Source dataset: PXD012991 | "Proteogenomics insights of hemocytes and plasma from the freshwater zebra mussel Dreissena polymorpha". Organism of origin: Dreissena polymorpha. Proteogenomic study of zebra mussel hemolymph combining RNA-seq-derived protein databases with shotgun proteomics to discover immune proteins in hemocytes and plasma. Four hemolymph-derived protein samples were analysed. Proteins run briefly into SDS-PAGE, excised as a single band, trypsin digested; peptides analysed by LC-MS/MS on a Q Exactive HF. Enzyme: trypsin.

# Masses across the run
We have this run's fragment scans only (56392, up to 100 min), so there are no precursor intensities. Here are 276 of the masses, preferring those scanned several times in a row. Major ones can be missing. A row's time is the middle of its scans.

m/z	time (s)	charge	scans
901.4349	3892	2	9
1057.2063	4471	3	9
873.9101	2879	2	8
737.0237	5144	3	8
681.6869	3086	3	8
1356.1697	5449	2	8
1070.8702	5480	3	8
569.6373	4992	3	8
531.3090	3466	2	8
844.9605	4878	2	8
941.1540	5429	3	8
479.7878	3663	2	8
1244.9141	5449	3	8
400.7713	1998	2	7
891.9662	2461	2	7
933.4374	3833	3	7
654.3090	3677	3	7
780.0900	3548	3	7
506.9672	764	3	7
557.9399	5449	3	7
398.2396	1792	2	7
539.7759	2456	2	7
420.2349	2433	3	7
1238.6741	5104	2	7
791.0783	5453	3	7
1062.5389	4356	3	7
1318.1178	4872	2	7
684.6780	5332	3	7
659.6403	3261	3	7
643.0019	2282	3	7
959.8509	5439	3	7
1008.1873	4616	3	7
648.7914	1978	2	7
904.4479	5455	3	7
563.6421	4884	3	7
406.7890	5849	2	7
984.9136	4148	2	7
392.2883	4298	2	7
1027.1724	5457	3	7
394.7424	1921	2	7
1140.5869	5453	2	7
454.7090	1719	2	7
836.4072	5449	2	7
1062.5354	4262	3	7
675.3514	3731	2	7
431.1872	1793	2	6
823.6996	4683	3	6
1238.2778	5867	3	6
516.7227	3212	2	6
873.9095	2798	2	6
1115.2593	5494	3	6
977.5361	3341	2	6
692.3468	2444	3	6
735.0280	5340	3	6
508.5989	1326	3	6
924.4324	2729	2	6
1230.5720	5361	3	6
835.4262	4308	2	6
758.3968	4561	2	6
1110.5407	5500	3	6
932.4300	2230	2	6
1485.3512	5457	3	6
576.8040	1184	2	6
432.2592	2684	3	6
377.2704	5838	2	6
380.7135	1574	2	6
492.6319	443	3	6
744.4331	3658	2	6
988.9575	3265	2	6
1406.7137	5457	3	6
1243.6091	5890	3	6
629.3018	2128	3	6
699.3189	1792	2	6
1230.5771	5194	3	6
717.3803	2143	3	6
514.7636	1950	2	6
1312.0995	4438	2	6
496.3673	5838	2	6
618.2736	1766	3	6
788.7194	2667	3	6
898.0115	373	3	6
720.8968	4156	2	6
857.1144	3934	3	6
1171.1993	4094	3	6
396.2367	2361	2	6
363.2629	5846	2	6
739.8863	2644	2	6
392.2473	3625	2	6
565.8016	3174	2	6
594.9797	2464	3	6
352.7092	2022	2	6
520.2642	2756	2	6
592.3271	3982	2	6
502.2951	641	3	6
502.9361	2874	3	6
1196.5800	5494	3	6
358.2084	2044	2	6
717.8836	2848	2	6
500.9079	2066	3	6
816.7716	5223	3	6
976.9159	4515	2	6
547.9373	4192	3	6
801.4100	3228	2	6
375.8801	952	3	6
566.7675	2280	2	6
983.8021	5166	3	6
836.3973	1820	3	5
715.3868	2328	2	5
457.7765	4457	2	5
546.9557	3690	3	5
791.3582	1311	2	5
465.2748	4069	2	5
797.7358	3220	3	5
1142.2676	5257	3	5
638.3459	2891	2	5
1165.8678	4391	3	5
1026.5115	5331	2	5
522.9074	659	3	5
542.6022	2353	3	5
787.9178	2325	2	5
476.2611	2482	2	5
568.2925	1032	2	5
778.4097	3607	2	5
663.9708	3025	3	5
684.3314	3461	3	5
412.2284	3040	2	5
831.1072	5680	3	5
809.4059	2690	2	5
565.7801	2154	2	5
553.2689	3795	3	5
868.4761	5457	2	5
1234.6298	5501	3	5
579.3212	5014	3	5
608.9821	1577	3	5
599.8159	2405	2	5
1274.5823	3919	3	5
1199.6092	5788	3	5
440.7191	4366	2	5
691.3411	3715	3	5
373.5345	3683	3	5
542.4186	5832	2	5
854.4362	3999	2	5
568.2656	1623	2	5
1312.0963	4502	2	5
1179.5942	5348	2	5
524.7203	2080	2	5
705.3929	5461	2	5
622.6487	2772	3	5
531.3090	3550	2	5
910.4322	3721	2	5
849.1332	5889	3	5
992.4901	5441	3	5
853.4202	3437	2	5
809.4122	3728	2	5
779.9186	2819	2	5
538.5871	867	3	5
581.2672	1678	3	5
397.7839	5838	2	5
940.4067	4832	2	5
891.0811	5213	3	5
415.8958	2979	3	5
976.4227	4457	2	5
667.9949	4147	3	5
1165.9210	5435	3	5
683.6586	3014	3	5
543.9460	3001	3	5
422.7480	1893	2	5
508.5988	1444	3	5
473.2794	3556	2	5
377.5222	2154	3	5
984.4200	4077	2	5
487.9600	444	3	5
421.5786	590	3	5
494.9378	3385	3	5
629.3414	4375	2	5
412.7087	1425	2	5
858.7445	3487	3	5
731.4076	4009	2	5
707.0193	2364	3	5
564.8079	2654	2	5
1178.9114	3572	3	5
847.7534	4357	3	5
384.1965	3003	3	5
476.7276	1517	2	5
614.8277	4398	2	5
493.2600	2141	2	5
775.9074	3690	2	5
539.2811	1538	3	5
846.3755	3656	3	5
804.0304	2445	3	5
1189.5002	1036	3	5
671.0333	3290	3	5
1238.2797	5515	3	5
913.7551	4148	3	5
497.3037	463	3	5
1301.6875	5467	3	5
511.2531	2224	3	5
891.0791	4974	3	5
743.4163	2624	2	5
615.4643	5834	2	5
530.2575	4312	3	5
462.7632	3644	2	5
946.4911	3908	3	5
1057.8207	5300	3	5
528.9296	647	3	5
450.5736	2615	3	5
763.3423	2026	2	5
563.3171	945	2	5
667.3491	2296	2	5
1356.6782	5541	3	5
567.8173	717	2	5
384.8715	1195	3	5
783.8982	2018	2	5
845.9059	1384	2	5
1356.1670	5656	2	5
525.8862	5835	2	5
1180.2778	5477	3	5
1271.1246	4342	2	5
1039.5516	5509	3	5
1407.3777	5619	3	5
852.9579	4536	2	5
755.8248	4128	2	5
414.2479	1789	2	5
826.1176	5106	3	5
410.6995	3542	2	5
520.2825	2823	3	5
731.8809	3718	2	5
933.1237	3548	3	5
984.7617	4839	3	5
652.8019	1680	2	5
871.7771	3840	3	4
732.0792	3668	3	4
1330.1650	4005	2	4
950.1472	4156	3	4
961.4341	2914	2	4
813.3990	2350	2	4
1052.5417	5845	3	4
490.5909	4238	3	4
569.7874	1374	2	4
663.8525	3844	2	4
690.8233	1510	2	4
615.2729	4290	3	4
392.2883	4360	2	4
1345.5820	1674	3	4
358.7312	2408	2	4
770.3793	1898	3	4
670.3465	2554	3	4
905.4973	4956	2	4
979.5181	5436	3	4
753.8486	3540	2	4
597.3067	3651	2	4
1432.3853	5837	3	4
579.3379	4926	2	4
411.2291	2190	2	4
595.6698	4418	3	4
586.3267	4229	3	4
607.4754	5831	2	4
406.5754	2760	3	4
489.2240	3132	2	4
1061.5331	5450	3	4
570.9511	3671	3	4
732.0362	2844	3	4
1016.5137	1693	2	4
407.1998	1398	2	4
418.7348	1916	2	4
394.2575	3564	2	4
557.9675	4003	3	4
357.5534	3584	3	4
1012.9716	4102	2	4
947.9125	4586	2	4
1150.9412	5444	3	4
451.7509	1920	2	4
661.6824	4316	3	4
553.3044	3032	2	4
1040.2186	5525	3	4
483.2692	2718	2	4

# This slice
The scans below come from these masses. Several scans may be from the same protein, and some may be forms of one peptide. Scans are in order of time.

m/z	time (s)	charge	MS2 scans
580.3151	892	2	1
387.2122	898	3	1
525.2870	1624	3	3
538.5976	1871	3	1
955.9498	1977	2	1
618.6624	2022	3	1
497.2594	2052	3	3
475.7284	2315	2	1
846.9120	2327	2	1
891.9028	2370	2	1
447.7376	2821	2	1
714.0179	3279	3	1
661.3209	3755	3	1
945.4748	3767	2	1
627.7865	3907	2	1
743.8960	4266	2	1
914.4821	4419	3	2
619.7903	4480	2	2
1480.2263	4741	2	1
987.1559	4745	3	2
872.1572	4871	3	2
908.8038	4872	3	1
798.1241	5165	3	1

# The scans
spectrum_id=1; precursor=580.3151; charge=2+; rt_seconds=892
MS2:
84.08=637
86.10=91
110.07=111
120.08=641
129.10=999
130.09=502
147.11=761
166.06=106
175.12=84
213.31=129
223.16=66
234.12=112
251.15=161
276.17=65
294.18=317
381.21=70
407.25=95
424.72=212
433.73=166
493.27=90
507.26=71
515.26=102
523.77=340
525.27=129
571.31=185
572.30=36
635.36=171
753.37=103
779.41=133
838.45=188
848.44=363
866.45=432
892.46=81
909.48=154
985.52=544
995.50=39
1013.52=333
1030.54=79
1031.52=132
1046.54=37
Leading candidate: IHRVESGSFK [very strong, 99%]
Source protein: Transgelin (DPMN_103316, A0A9D4H5V8)
Peak annotations: 84.08: immonium K-NH3, 86.10: immonium L/I, 110.07: immonium H, 120.08: immonium F, 129.10: y1-H2O, 130.09: y1-NH3, 147.11: y1, 223.16: a2, 251.15: b2, 276.17: y2-H2O, 294.18: y2, 381.21: y3, 407.25: b3, 424.72: b8-H2O(2+), 433.73: b8(2+), 507.26: b9(2+), 515.26: y9-NH3(2+), 523.77: y9(2+), 525.27: y5, 571.31: parent-H2O(2+), 635.36: b5, 753.37: y7, 779.41: b7, 838.45: a8, 848.44: b8-H2O, 866.45: b8, 909.48: y8, 985.52: a9, 995.50: b9-H2O, 1013.52: b9, 1046.54: y9

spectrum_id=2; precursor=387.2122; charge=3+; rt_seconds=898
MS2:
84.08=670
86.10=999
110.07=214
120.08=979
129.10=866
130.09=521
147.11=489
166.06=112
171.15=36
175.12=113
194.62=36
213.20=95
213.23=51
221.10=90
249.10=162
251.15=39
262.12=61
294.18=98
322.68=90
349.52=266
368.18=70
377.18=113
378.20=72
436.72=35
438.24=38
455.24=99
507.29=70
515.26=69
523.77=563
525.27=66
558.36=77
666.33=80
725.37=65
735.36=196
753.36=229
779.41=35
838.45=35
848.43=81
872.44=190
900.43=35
Same neutral mass as scan 1, at another charge and at about the same time. Recurring here: that scan's b2, b7, y1, y2, y5 and y9(2+).
Leading candidate: IHRVESGSFK [very strong, 99%]
Source protein: Transgelin (DPMN_103316, A0A9D4H5V8)
Peak annotations: 84.08: immonium K-NH3, 86.10: immonium L/I, 110.07: immonium H, 120.08: immonium F, 129.10: y1-H2O, 130.09: y1-NH3, 147.11: y1, 251.15: b2, 294.18: y2, 349.52: y9(3+), 438.24: y4, 455.24: y8(2+), 515.26: y9-NH3(2+), 523.77: y9(2+), 525.27: y5, 779.41: b7, 848.43: b8-H2O

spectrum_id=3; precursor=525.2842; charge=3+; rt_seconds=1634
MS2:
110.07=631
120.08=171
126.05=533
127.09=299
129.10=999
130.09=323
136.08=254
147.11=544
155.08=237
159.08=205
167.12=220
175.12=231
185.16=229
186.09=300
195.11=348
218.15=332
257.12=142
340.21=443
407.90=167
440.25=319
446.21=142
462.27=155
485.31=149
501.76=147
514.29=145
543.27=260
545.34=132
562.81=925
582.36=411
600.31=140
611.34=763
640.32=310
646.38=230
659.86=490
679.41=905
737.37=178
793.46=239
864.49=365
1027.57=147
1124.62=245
Leading candidate: TGPPPPPNHPPPAVAK [strong, 90%]
Source protein: Tyrosine-protein kinase (DPMN_064940, A0A9D4CD60)
Peak annotations: 110.07: immonium H, 127.09: int(GP-CO), 129.10: y1-H2O, 130.09: y1-NH3, 147.11: y1, 155.08: int(GP), 159.08: b2, 167.12: int(PP-CO), 195.11: int(PP), 218.15: y2, 340.21: y7(2+), 440.25: y13(3+), 446.21: int(PPNH), 462.27: int(PPPAV), 485.31: y5, 514.29: y10(2+), 543.27: int(PPPNH), 562.81: y11(2+), 582.36: y6, 600.31: int(PPPPPN), 611.34: y12(2+), 640.32: int(PPPPNH), 659.86: y13(2+), 679.41: y7, 1027.57: y10, 1124.62: y11

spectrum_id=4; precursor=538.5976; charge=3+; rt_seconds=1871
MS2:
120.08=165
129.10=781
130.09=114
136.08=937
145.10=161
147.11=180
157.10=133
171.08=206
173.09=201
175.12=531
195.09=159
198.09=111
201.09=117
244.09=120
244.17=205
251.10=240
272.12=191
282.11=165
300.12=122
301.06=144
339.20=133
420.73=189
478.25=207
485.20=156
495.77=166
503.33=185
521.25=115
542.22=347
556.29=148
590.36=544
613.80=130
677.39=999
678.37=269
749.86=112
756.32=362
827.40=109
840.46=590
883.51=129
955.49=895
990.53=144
Leading candidate: QSTADGVDYSSSLKR [very strong, 99%]
Source protein: Tyrosine-protein kinase (DPMN_064940, A0A9D4CD60)
Peak annotations: 129.10: int(GV-CO), 136.08: immonium Y, 145.10: int(TA-CO), 157.10: int(GV), 173.09: int(TA), 175.12: y1, 198.09: b2-H2O, 244.09: int(ADG), 251.10: int(YS), 272.12: int(DGV), 300.12: b3-NH3, 339.20: y6(2+), 420.73: y7(2+), 478.25: y8(2+), 485.20: b5-H2O, 503.33: y4, 542.22: b6-H2O, 556.29: y10(2+), 590.36: y5, 613.80: y11(2+), 677.39: y6, 756.32: b8-H2O, 840.46: y7, 955.49: y8

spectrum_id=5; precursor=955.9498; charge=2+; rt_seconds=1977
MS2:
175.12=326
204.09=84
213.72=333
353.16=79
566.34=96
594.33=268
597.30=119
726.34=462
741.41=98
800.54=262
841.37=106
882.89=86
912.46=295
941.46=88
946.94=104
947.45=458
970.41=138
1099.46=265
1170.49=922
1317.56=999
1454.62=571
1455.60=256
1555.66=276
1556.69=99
Leading candidate: KLNTHFAEEDEYASTR [very strong, 99%]
Source protein: Tyrosine-protein kinase (DPMN_064940, A0A9D4CD60)
Peak annotations: 175.12: y1, 566.34: a5, 594.33: b5, 597.30: y5, 726.34: y6, 741.41: b6, 841.37: y7, 882.89: y15-H2O(2+), 946.94: parent-H2O(2+), 947.45: parent-NH3(2+), 970.41: y8, 1099.46: y9, 1170.49: y10, 1317.56: y11, 1454.62: y12, 1555.66: y13

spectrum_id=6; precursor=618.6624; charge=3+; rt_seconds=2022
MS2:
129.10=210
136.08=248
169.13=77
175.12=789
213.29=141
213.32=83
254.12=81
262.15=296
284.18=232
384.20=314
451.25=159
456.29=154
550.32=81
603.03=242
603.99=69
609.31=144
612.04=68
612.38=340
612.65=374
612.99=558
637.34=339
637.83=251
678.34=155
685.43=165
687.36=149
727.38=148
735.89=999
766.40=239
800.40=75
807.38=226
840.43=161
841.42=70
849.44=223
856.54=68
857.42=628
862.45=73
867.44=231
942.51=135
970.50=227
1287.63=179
Leading candidate: (ac)-ANRPVGYGLTSEVHRR [very strong, 99%]
Source protein: Transgelin (DPMN_103316, A0A9D4H5V8)
Peak annotations: 136.08: immonium Y, 175.12: y1, 284.18: y4(2+), 384.20: b3, 451.25: y3-NH3, 550.32: y4-NH3, 612.65: parent-H2O(3+), 612.99: parent-NH3(3+), 637.34: b6, 637.83: y11(2+), 687.36: y12(2+), 727.38: y13-NH3(2+), 735.89: y13(2+), 766.40: y6-NH3, 800.40: b7, 840.43: b15(2+), 857.42: b8, 862.45: y15-NH3(2+), 867.44: y7-NH3, 942.51: a9, 970.50: b9, 1287.63: b12

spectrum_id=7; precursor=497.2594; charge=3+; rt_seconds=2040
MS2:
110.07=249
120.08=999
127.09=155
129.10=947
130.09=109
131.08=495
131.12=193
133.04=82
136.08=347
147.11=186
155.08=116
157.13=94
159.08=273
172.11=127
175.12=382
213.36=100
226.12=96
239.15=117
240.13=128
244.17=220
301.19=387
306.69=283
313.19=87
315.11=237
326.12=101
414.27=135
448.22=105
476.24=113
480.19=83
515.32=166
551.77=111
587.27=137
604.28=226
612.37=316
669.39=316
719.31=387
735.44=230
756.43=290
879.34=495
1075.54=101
Leading candidate: SAQKN(deam)GFSGPTLGPK [strong, 95%]
Source protein: Transgelin (DPMN_103316, A0A9D4H5V8)
Peak annotations: 120.08: immonium F, 127.09: int(GP-CO), 129.10: y1-H2O, 130.09: y1-NH3, 131.08: a2, 147.11: y1, 155.08: int(GP), 159.08: b2, 244.17: y2, 301.19: y3, 306.69: y6(2+), 414.27: y4, 448.22: int(KN(deam)GF), 515.32: y5, 612.37: y6, 669.39: y7, 756.43: y8, 1075.54: y11

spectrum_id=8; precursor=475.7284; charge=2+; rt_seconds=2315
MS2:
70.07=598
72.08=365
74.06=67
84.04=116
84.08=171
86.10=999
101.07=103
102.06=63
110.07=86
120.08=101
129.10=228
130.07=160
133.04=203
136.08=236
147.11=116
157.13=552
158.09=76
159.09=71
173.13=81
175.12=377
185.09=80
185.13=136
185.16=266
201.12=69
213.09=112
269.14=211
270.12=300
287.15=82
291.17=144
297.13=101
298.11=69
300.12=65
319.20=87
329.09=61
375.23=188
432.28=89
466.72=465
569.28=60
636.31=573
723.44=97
Leading candidate: QWC(cam)TSLR [strong, 90%]
Source protein: Importin N-terminal domain-containing protein (DPMN_081712, A0A9D3Y6T4)
Peak annotations: 74.06: immonium T, 84.04: immonium Q-NH3, 86.10: immonium L/I, 101.07: a1, 133.04: immonium C(cam), 158.09: y1-NH3, 159.09: immonium W, 175.12: y1, 287.15: a2, 297.13: b2-H2O, 298.11: b2-NH3, 375.23: y3, 466.72: parent-H2O(2+), 636.31: y5

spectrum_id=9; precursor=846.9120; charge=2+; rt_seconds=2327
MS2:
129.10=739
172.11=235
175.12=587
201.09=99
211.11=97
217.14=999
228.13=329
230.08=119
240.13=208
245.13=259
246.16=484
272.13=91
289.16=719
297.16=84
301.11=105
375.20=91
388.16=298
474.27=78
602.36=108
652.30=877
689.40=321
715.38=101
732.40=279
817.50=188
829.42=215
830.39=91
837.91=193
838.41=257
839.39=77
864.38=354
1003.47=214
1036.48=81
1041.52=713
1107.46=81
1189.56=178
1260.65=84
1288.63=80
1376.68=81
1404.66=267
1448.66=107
Leading candidate: VQC(cam)VSVRPDSFENR [strong, 90%]
Source protein: MYG1 (DPMN_000785, A0A9D4RSG2)
Peak annotations: 175.12: y1, 211.11: b2-NH3, 228.13: b2, 272.13: y2-NH3, 289.16: y2, 388.16: b3, 652.30: y5, 837.91: parent-H2O(2+), 838.41: parent-H2O(2+) isotope, 864.38: y7, 1003.47: y8-NH3, 1041.52: b9, 1189.56: y10-NH3, 1288.63: y11-NH3, 1404.66: b12, 1448.66: y12-NH3

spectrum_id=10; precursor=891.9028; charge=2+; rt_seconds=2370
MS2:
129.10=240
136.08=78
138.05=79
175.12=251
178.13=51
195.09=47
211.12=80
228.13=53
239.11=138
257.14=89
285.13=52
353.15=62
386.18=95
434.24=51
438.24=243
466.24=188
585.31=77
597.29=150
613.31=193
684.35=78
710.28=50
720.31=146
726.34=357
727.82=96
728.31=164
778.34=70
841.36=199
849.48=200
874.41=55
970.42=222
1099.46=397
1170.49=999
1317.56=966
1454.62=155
Against scan 5, this peptide measures about 128.09 Da lighter. Shared peaks include scan 5's y5, y6, y7, y8, y9, y10, y11 and y12. Shifted by that mass: that scan's b5 to 466.24 (b4 here), b6 to 613.31 (b5 here).
Leading candidate: LNTHFAEEDEYASTR [very strong, 99%]
Source protein: Tyrosine-protein kinase (DPMN_064940, A0A9D4CD60)
Peak annotations: 136.08: immonium Y, 175.12: y1, 211.12: int(TH-CO), 228.13: b2, 239.11: int(TH), 257.14: int(HF-CO), 285.13: int(HF), 386.18: int(THF), 434.24: y4, 438.24: a4, 466.24: b4, 585.31: a5, 597.29: y5, 613.31: b5, 684.35: b6, 726.34: y6, 727.82: y12(2+), 778.34: y13(2+), 841.36: y7, 970.42: y8, 1099.46: y9, 1170.49: y10, 1317.56: y11, 1454.62: y12

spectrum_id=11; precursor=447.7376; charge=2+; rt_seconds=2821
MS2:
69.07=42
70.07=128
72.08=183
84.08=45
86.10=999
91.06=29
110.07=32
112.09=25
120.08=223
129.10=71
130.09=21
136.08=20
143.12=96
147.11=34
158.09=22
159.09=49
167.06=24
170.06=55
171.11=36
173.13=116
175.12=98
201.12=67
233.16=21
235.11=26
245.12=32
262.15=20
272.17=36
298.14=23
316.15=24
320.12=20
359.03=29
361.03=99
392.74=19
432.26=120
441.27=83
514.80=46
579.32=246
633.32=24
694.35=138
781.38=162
Leading candidate: ISDFGLSR [very strong, 99%]
Source protein: Tyrosine-protein kinase (DPMN_064940, A0A9D4CD60)
Peak annotations: 86.10: immonium L/I, 112.09: immonium R-NH3, 120.08: immonium F, 143.12: int(GL-CO), 158.09: y1-NH3, 171.11: int(GL), 173.13: a2, 175.12: y1, 201.12: b2, 245.12: y2-NH3, 262.15: y2, 298.14: b3-H2O, 316.15: b3, 320.12: int(DFG), 432.26: y4, 579.32: y5, 633.32: b6, 694.35: y6, 781.38: y7

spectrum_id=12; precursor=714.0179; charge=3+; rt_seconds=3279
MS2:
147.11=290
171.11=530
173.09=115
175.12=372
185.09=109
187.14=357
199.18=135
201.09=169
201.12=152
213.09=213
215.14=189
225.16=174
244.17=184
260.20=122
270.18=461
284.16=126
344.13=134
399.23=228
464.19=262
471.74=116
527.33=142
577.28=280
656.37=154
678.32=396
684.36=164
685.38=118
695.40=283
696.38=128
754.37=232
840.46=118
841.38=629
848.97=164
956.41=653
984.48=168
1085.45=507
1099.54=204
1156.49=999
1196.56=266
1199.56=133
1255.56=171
Leading candidate: RLEKPSAC(cam)PDMVYAEMLK with an M+2 precursor [strong, 90%]
Source protein: Tyrosine-protein kinase (DPMN_064940, A0A9D4CD60)
Peak annotations: 147.11: y1, 260.20: y2, 399.23: b3, 471.74: b8(2+), 527.33: b4, 754.37: y6, 984.48: y8, 1099.54: y9, 1196.56: y10

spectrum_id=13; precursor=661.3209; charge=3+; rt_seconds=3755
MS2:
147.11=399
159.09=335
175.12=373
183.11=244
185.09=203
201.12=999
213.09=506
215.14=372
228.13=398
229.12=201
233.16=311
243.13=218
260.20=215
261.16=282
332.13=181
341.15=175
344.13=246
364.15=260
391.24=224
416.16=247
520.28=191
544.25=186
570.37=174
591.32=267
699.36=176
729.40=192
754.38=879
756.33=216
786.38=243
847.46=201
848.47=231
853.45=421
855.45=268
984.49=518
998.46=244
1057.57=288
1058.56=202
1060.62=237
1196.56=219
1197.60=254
Leading candidate: LEKPSAC(cam)PDMVYAEMLK [very strong, 99%]
Source protein: Tyrosine-protein kinase (DPMN_064940, A0A9D4CD60)
Peak annotations: 147.11: y1, 215.14: a2, 243.13: b2, 260.20: y2, 332.13: int(AEM), 344.13: int(PDM), 364.15: int(YAE), 391.24: y3, 416.16: int(PSAC(cam)), 520.28: y4, 591.32: y5, 754.38: y6, 786.38: b7, 853.45: y7, 984.49: y8, 998.46: b9, 1196.56: y10

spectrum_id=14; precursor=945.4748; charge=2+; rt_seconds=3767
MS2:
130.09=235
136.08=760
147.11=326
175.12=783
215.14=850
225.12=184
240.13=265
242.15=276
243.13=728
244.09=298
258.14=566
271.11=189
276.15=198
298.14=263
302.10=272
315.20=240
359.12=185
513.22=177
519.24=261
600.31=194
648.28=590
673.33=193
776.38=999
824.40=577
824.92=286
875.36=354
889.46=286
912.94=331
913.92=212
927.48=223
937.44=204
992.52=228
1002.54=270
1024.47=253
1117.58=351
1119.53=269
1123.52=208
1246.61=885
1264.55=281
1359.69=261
Leading candidate: LESNSLEDLLKEDQEK [very strong, 99%]
Source protein: Tyrosine-protein kinase (DPMN_064940, A0A9D4CD60)
Peak annotations: 130.09: y1-NH3, 147.11: y1, 215.14: a2, 225.12: b2-H2O, 243.13: b2, 244.09: int(DQ), 258.14: y2-H2O, 276.15: y2, 513.22: b5-H2O, 519.24: y4, 648.28: y5, 776.38: y6, 824.40: y14(2+), 889.46: y7, 1002.54: y8, 1117.58: y9, 1246.61: y10, 1359.69: y11

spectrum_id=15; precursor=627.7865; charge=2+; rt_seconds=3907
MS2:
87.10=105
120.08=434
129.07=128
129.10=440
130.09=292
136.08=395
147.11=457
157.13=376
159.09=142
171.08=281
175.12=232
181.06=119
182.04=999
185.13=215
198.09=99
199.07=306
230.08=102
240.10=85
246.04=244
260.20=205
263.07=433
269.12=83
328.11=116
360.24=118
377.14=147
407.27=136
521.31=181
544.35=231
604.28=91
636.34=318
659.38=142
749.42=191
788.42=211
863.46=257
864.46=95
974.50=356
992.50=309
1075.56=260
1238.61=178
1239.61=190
Leading candidate: DM(ox)ENIDNFLK [very strong, 99%]
Source protein: Transgelin (DPMN_103316, A0A9D4H5V8)
Peak annotations: 120.08: immonium F, 129.10: y1-H2O, 130.09: y1-NH3, 147.11: y1, 199.07: b2-CH4SO, 260.20: y2, 263.07: b2, 328.11: b3-CH4SO, 377.14: int(DNF), 407.27: y3, 521.31: y4, 636.34: y5, 749.42: y6, 863.46: y7, 974.50: y8-H2O, 992.50: y8

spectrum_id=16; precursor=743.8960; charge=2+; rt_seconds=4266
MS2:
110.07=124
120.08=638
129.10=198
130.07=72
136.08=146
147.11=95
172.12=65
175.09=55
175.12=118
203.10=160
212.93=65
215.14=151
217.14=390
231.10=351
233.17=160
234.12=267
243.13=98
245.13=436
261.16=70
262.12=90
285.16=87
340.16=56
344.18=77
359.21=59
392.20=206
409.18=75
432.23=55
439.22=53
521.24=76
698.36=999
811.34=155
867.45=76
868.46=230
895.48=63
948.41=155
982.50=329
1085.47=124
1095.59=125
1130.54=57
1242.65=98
Leading candidate: MIFINGIPGANPSR [very strong, 99%]
Source protein: Galectin (DPMN_130741, A0A9D4H550)
Peak annotations: 120.08: immonium F, 175.12: y1, 217.14: a2, 233.17: int(IF-CO), 245.13: b2, 261.16: int(IF), 285.16: int(ING), 340.16: int(PGAN), 359.21: y3, 392.20: b3, 432.23: int(FING), 698.36: y7, 868.46: y9, 982.50: y10, 1095.59: y11, 1242.65: y12

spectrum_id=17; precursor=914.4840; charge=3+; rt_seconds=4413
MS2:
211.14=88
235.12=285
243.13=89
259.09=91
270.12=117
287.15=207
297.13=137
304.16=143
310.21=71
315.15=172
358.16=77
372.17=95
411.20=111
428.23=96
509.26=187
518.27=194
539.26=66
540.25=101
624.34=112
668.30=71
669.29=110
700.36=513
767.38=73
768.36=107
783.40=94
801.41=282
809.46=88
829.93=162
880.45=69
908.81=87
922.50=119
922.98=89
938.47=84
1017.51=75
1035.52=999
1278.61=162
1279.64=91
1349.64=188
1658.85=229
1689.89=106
Leading candidate: QWIEEVLGKPLVAGADPHTPLGEER [strong, 90%]
Source protein: Transgelin (DPMN_103316, A0A9D4H5V8)
Peak annotations: 211.14: int(PL), 235.12: int(PH), 243.13: int(IE), 259.09: int(EE), 287.15: a2, 297.13: b2-H2O, 304.16: y2, 310.21: int(PLV), 315.15: b2, 358.16: int(EEV), 372.17: int(IEE), 411.20: b3-NH3, 428.23: b3, 509.26: y9-H2O(2+), 518.27: y9(2+), 539.26: b4-H2O, 540.25: b4-NH3, 668.30: b5-H2O, 669.29: b5-NH3, 700.36: y6, 767.38: b6-H2O, 768.36: b6-NH3, 783.40: y7-H2O, 801.41: y7, 829.93: y16(2+), 880.45: b7-H2O, 938.47: y8, 1017.51: y9-H2O, 1035.52: y9, 1278.61: y12, 1349.64: y13, 1658.85: y16, 1689.89: b16-NH3

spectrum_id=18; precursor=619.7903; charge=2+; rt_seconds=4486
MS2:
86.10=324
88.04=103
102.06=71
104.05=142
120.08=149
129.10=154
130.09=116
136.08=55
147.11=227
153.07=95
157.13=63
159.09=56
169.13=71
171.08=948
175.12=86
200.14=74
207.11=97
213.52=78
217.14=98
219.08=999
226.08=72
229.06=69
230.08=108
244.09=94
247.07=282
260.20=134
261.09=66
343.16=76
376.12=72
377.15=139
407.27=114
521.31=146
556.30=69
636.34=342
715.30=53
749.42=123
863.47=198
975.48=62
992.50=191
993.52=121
Compared with scan 15, the neutral mass is about 15.99 Da lighter. The peaks in common include that scan's y1, y2, y3, y4, y5, y6, y7 and y8. Moved by the same mass: that scan's b2 to 247.07.
Leading candidate: DMENIDNFLK [very strong, 99%]
Source protein: Transgelin (DPMN_103316, A0A9D4H5V8)
Peak annotations: 86.10: immonium L/I, 88.04: a1, 102.06: immonium E, 104.05: immonium M, 120.08: immonium F, 129.10: y1-H2O, 130.09: y1-NH3, 147.11: y1, 219.08: a2, 226.08: int(EN-H2O), 229.06: b2-H2O, 230.08: int(DN), 244.09: int(EN), 247.07: b2, 260.20: y2, 261.09: int(ME), 343.16: int(NID), 376.12: b3, 377.15: int(DNF), 407.27: y3, 521.31: y4, 636.34: y5, 749.42: y6, 863.47: y7, 975.48: y8-NH3, 992.50: y8

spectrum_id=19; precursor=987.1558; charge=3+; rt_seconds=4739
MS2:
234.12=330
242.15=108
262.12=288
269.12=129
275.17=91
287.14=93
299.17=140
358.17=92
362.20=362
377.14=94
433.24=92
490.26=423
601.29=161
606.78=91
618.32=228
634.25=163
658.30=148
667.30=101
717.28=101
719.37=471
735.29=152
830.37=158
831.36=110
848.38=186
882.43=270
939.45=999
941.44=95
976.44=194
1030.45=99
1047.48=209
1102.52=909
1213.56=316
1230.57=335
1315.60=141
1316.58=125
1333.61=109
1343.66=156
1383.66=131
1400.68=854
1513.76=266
Leading candidate: NFDQETLQAGQTLIGLQYGYTQGASQK [very strong, 99%]
Source protein: Transgelin (DPMN_103316, A0A9D4H5V8)
Peak annotations: 234.12: a2, 242.15: int(LQ), 262.12: b2, 269.12: int(GQT-H2O), 275.17: y2, 287.14: int(GQT), 299.17: int(GLQ), 358.17: int(AGQT), 362.20: y3, 377.14: b3, 433.24: y4, 490.26: y5, 601.29: y6-NH3, 606.78: y11-H2O(2+), 618.32: y6, 634.25: b5, 717.28: b6-H2O, 719.37: y7, 735.29: b6, 830.37: b7-H2O, 831.36: b7-NH3, 848.38: b7, 882.43: y8, 939.45: y9, 976.44: b8, 1030.45: b9-NH3, 1047.48: b9, 1102.52: y10, 1213.56: y11-NH3, 1230.57: y11, 1315.60: b12-H2O, 1316.58: b12-NH3, 1333.61: b12, 1343.66: y12, 1383.66: y13-NH3, 1400.68: y13, 1513.76: y14

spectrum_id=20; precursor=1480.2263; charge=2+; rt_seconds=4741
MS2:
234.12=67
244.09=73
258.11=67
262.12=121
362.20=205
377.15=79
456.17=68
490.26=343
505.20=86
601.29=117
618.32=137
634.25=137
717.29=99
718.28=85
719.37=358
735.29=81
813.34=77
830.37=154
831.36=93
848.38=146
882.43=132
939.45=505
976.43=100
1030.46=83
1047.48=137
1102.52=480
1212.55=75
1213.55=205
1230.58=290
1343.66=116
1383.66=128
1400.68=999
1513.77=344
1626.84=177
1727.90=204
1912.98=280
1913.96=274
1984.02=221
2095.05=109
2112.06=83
The same neutral mass as scan 19, in a different charge state and at about the same time. Recurring here: scan 19's y7, y8, y9, y10, y11, y12, y13 and y14.
Leading candidate: NFDQETLQAGQTLIGLQYGYTQGASQK [very strong, 99%]
Source protein: Transgelin (DPMN_103316, A0A9D4H5V8)
Peak annotations: 234.12: a2, 244.09: int(DQ), 258.11: int(QE), 262.12: b2, 362.20: y3, 377.15: b3, 490.26: y5, 505.20: b4, 601.29: y6-NH3, 618.32: y6, 634.25: b5, 717.29: b6-H2O, 719.37: y7, 735.29: b6, 830.37: b7-H2O, 831.36: b7-NH3, 848.38: b7, 882.43: y8, 939.45: y9, 1030.46: b9-NH3, 1047.48: b9, 1102.52: y10, 1212.55: y11-H2O, 1213.55: y11-NH3, 1230.58: y11, 1343.66: y12, 1383.66: y13-NH3, 1400.68: y13, 1513.77: y14, 1626.84: y15, 1727.90: y16, 1912.98: y18, 1984.02: y19, 2095.05: y20-NH3, 2112.06: y20

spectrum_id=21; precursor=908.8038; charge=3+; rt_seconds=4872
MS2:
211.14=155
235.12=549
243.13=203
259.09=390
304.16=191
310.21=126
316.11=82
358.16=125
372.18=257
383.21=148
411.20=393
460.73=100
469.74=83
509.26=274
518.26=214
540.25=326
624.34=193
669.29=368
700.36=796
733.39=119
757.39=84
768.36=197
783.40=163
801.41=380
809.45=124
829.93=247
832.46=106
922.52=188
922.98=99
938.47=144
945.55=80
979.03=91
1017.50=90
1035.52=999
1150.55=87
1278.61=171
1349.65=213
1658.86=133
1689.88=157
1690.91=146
Compared with scan 17, this peptide measures about 17.04 Da lighter. The peaks in common include scan 17's y6, y7, y9, y9(2+), y12, y13, y16 and y16(2+).
Leading candidate: (pyro)-QWIEEVLGKPLVAGADPHTPLGEER [very strong, 99%]
Source protein: Transgelin (DPMN_103316, A0A9D4H5V8)
Peak annotations: 211.14: int(PL), 235.12: int(PH), 243.13: int(IE), 259.09: int(EE), 304.16: y2, 310.21: int(PLV), 316.11: int(GEE), 358.16: int(EEV), 372.18: int(IEE), 383.21: a3, 411.20: b3, 460.73: y8-H2O(2+), 469.74: y8(2+), 509.26: y9-H2O(2+), 518.26: y9(2+), 540.25: b4, 669.29: b5, 700.36: y6, 768.36: b6, 783.40: y7-H2O, 801.41: y7, 829.93: y16(2+), 938.47: b8, 979.03: y19(2+), 1017.50: y9-H2O, 1035.52: y9, 1150.55: y10, 1278.61: y12, 1349.65: y13, 1658.86: y16, 1689.88: b16

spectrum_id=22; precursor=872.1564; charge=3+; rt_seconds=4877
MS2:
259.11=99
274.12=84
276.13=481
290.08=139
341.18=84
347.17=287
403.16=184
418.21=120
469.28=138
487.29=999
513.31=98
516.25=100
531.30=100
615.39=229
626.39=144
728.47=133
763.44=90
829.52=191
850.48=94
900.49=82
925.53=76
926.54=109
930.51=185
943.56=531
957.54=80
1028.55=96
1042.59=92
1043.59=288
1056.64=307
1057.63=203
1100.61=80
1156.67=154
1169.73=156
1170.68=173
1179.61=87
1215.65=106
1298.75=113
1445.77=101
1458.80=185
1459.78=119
Leading candidate: FQAALKDGVLLC(cam)ELINTLKPGSVK [very strong, 99%]
Source protein: Transgelin (DPMN_103316, A0A9D4H5V8)
Peak annotations: 259.11: b2-NH3, 274.12: int(LC(cam)), 276.13: b2, 290.08: int(C(cam)E), 341.18: int(PGSV), 347.17: b3, 403.16: int(LC(cam)E), 418.21: b4, 469.28: y5-H2O, 487.29: y5, 516.25: int(LLC(cam)E), 531.30: b5, 615.39: y6, 728.47: y7, 829.52: y8, 926.54: y9-NH3, 930.51: b9, 943.56: y9, 1042.59: y19(2+), 1043.59: b10, 1056.64: y10, 1156.67: b11, 1169.73: y11, 1298.75: y12, 1445.77: b13, 1458.80: y13

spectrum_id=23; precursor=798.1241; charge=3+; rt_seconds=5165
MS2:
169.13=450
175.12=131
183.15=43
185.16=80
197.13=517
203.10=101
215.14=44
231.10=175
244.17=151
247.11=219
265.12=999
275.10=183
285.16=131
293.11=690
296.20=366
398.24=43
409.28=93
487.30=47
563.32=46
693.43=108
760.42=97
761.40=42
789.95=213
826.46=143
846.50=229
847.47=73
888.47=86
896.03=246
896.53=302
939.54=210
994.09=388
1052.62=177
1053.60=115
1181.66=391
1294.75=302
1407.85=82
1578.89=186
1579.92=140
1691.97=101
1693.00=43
Leading candidate: EYIPVVLGNLIEIINRPNTPK [very strong, 99%]
Source protein: Importin N-terminal domain-containing protein (DPMN_081712, A0A9D3Y6T4)
Peak annotations: 169.13: int(PV-CO), 197.13: int(PV), 244.17: y2, 265.12: a2, 275.10: b2-H2O, 285.16: int(LGN), 293.11: b2, 296.20: int(PVV), 398.24: int(LGNL), 409.28: int(IPVV), 789.95: y14(2+), 826.46: y7, 846.50: y15(2+), 896.03: y16(2+), 896.53: y16(2+) isotope, 939.54: y8, 994.09: y18(2+), 1052.62: y9, 1181.66: y10, 1294.75: y11, 1578.89: y14, 1691.97: y15

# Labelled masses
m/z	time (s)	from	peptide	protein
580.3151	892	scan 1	IHRVESGSFK	Transgelin (A0A9D4H5V8)
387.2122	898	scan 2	IHRVESGSFK	Transgelin (A0A9D4H5V8)
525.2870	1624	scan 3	TGPPPPPNHPPPAVAK	Tyrosine-protein kinase (A0A9D4CD60)
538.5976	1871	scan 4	QSTADGVDYSSSLKR	Tyrosine-protein kinase (A0A9D4CD60)
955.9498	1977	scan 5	KLNTHFAEEDEYASTR	Tyrosine-protein kinase (A0A9D4CD60)
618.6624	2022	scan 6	(ac)-ANRPVGYGLTSEVHRR	Transgelin (A0A9D4H5V8)
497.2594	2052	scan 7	SAQKN(deam)GFSGPTLGPK	Transgelin (A0A9D4H5V8)
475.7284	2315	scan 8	QWC(cam)TSLR	Importin N-terminal domain-containing protein (A0A9D3Y6T4)
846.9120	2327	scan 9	VQC(cam)VSVRPDSFENR	MYG1 (A0A9D4RSG2)
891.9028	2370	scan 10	LNTHFAEEDEYASTR	Tyrosine-protein kinase (A0A9D4CD60)
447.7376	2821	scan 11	ISDFGLSR	Tyrosine-protein kinase (A0A9D4CD60)
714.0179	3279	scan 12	RLEKPSAC(cam)PDMVYAEMLK with an M+2 precursor	Tyrosine-protein kinase (A0A9D4CD60)
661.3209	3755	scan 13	LEKPSAC(cam)PDMVYAEMLK	Tyrosine-protein kinase (A0A9D4CD60)
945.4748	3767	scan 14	LESNSLEDLLKEDQEK	Tyrosine-protein kinase (A0A9D4CD60)
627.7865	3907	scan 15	DM(ox)ENIDNFLK	Transgelin (A0A9D4H5V8)
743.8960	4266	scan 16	MIFINGIPGANPSR	Galectin (A0A9D4H550)
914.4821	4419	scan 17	QWIEEVLGKPLVAGADPHTPLGEER	Transgelin (A0A9D4H5V8)
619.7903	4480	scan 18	DMENIDNFLK	Transgelin (A0A9D4H5V8)
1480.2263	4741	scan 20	NFDQETLQAGQTLIGLQYGYTQGASQK	Transgelin (A0A9D4H5V8)
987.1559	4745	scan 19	NFDQETLQAGQTLIGLQYGYTQGASQK	Transgelin (A0A9D4H5V8)
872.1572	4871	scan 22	FQAALKDGVLLC(cam)ELINTLKPGSVK	Transgelin (A0A9D4H5V8)
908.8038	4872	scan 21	(pyro)-QWIEEVLGKPLVAGADPHTPLGEER	Transgelin (A0A9D4H5V8)
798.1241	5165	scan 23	EYIPVVLGNLIEIINRPNTPK	Importin N-terminal domain-containing protein (A0A9D3Y6T4)

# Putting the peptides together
- Scans 1, 2, 6, 7, 15, 17, 18, 19, 20, 21 and 22: 7 peptides of Transgelin (DPMN_103316, A0A9D4H5V8). These scans cover residues 2-17, 32-80, 82-91, 95-104, 142-156 and 164-190 of its 202 residues.
- Scans 3, 4, 5, 10, 11, 12, 13 and 14: 8 peptides of Tyrosine-protein kinase (DPMN_064940, A0A9D4CD60). These scans cover residues 29-44, 569-583, 597-612, 780-787, 860-877 and 891-906 of its 916 residues.
- Scans 8 and 23: 2 peptides of Importin N-terminal domain-containing protein (DPMN_081712, A0A9D3Y6T4). These scans cover residues 748-768 and 799-805 of its 922 residues.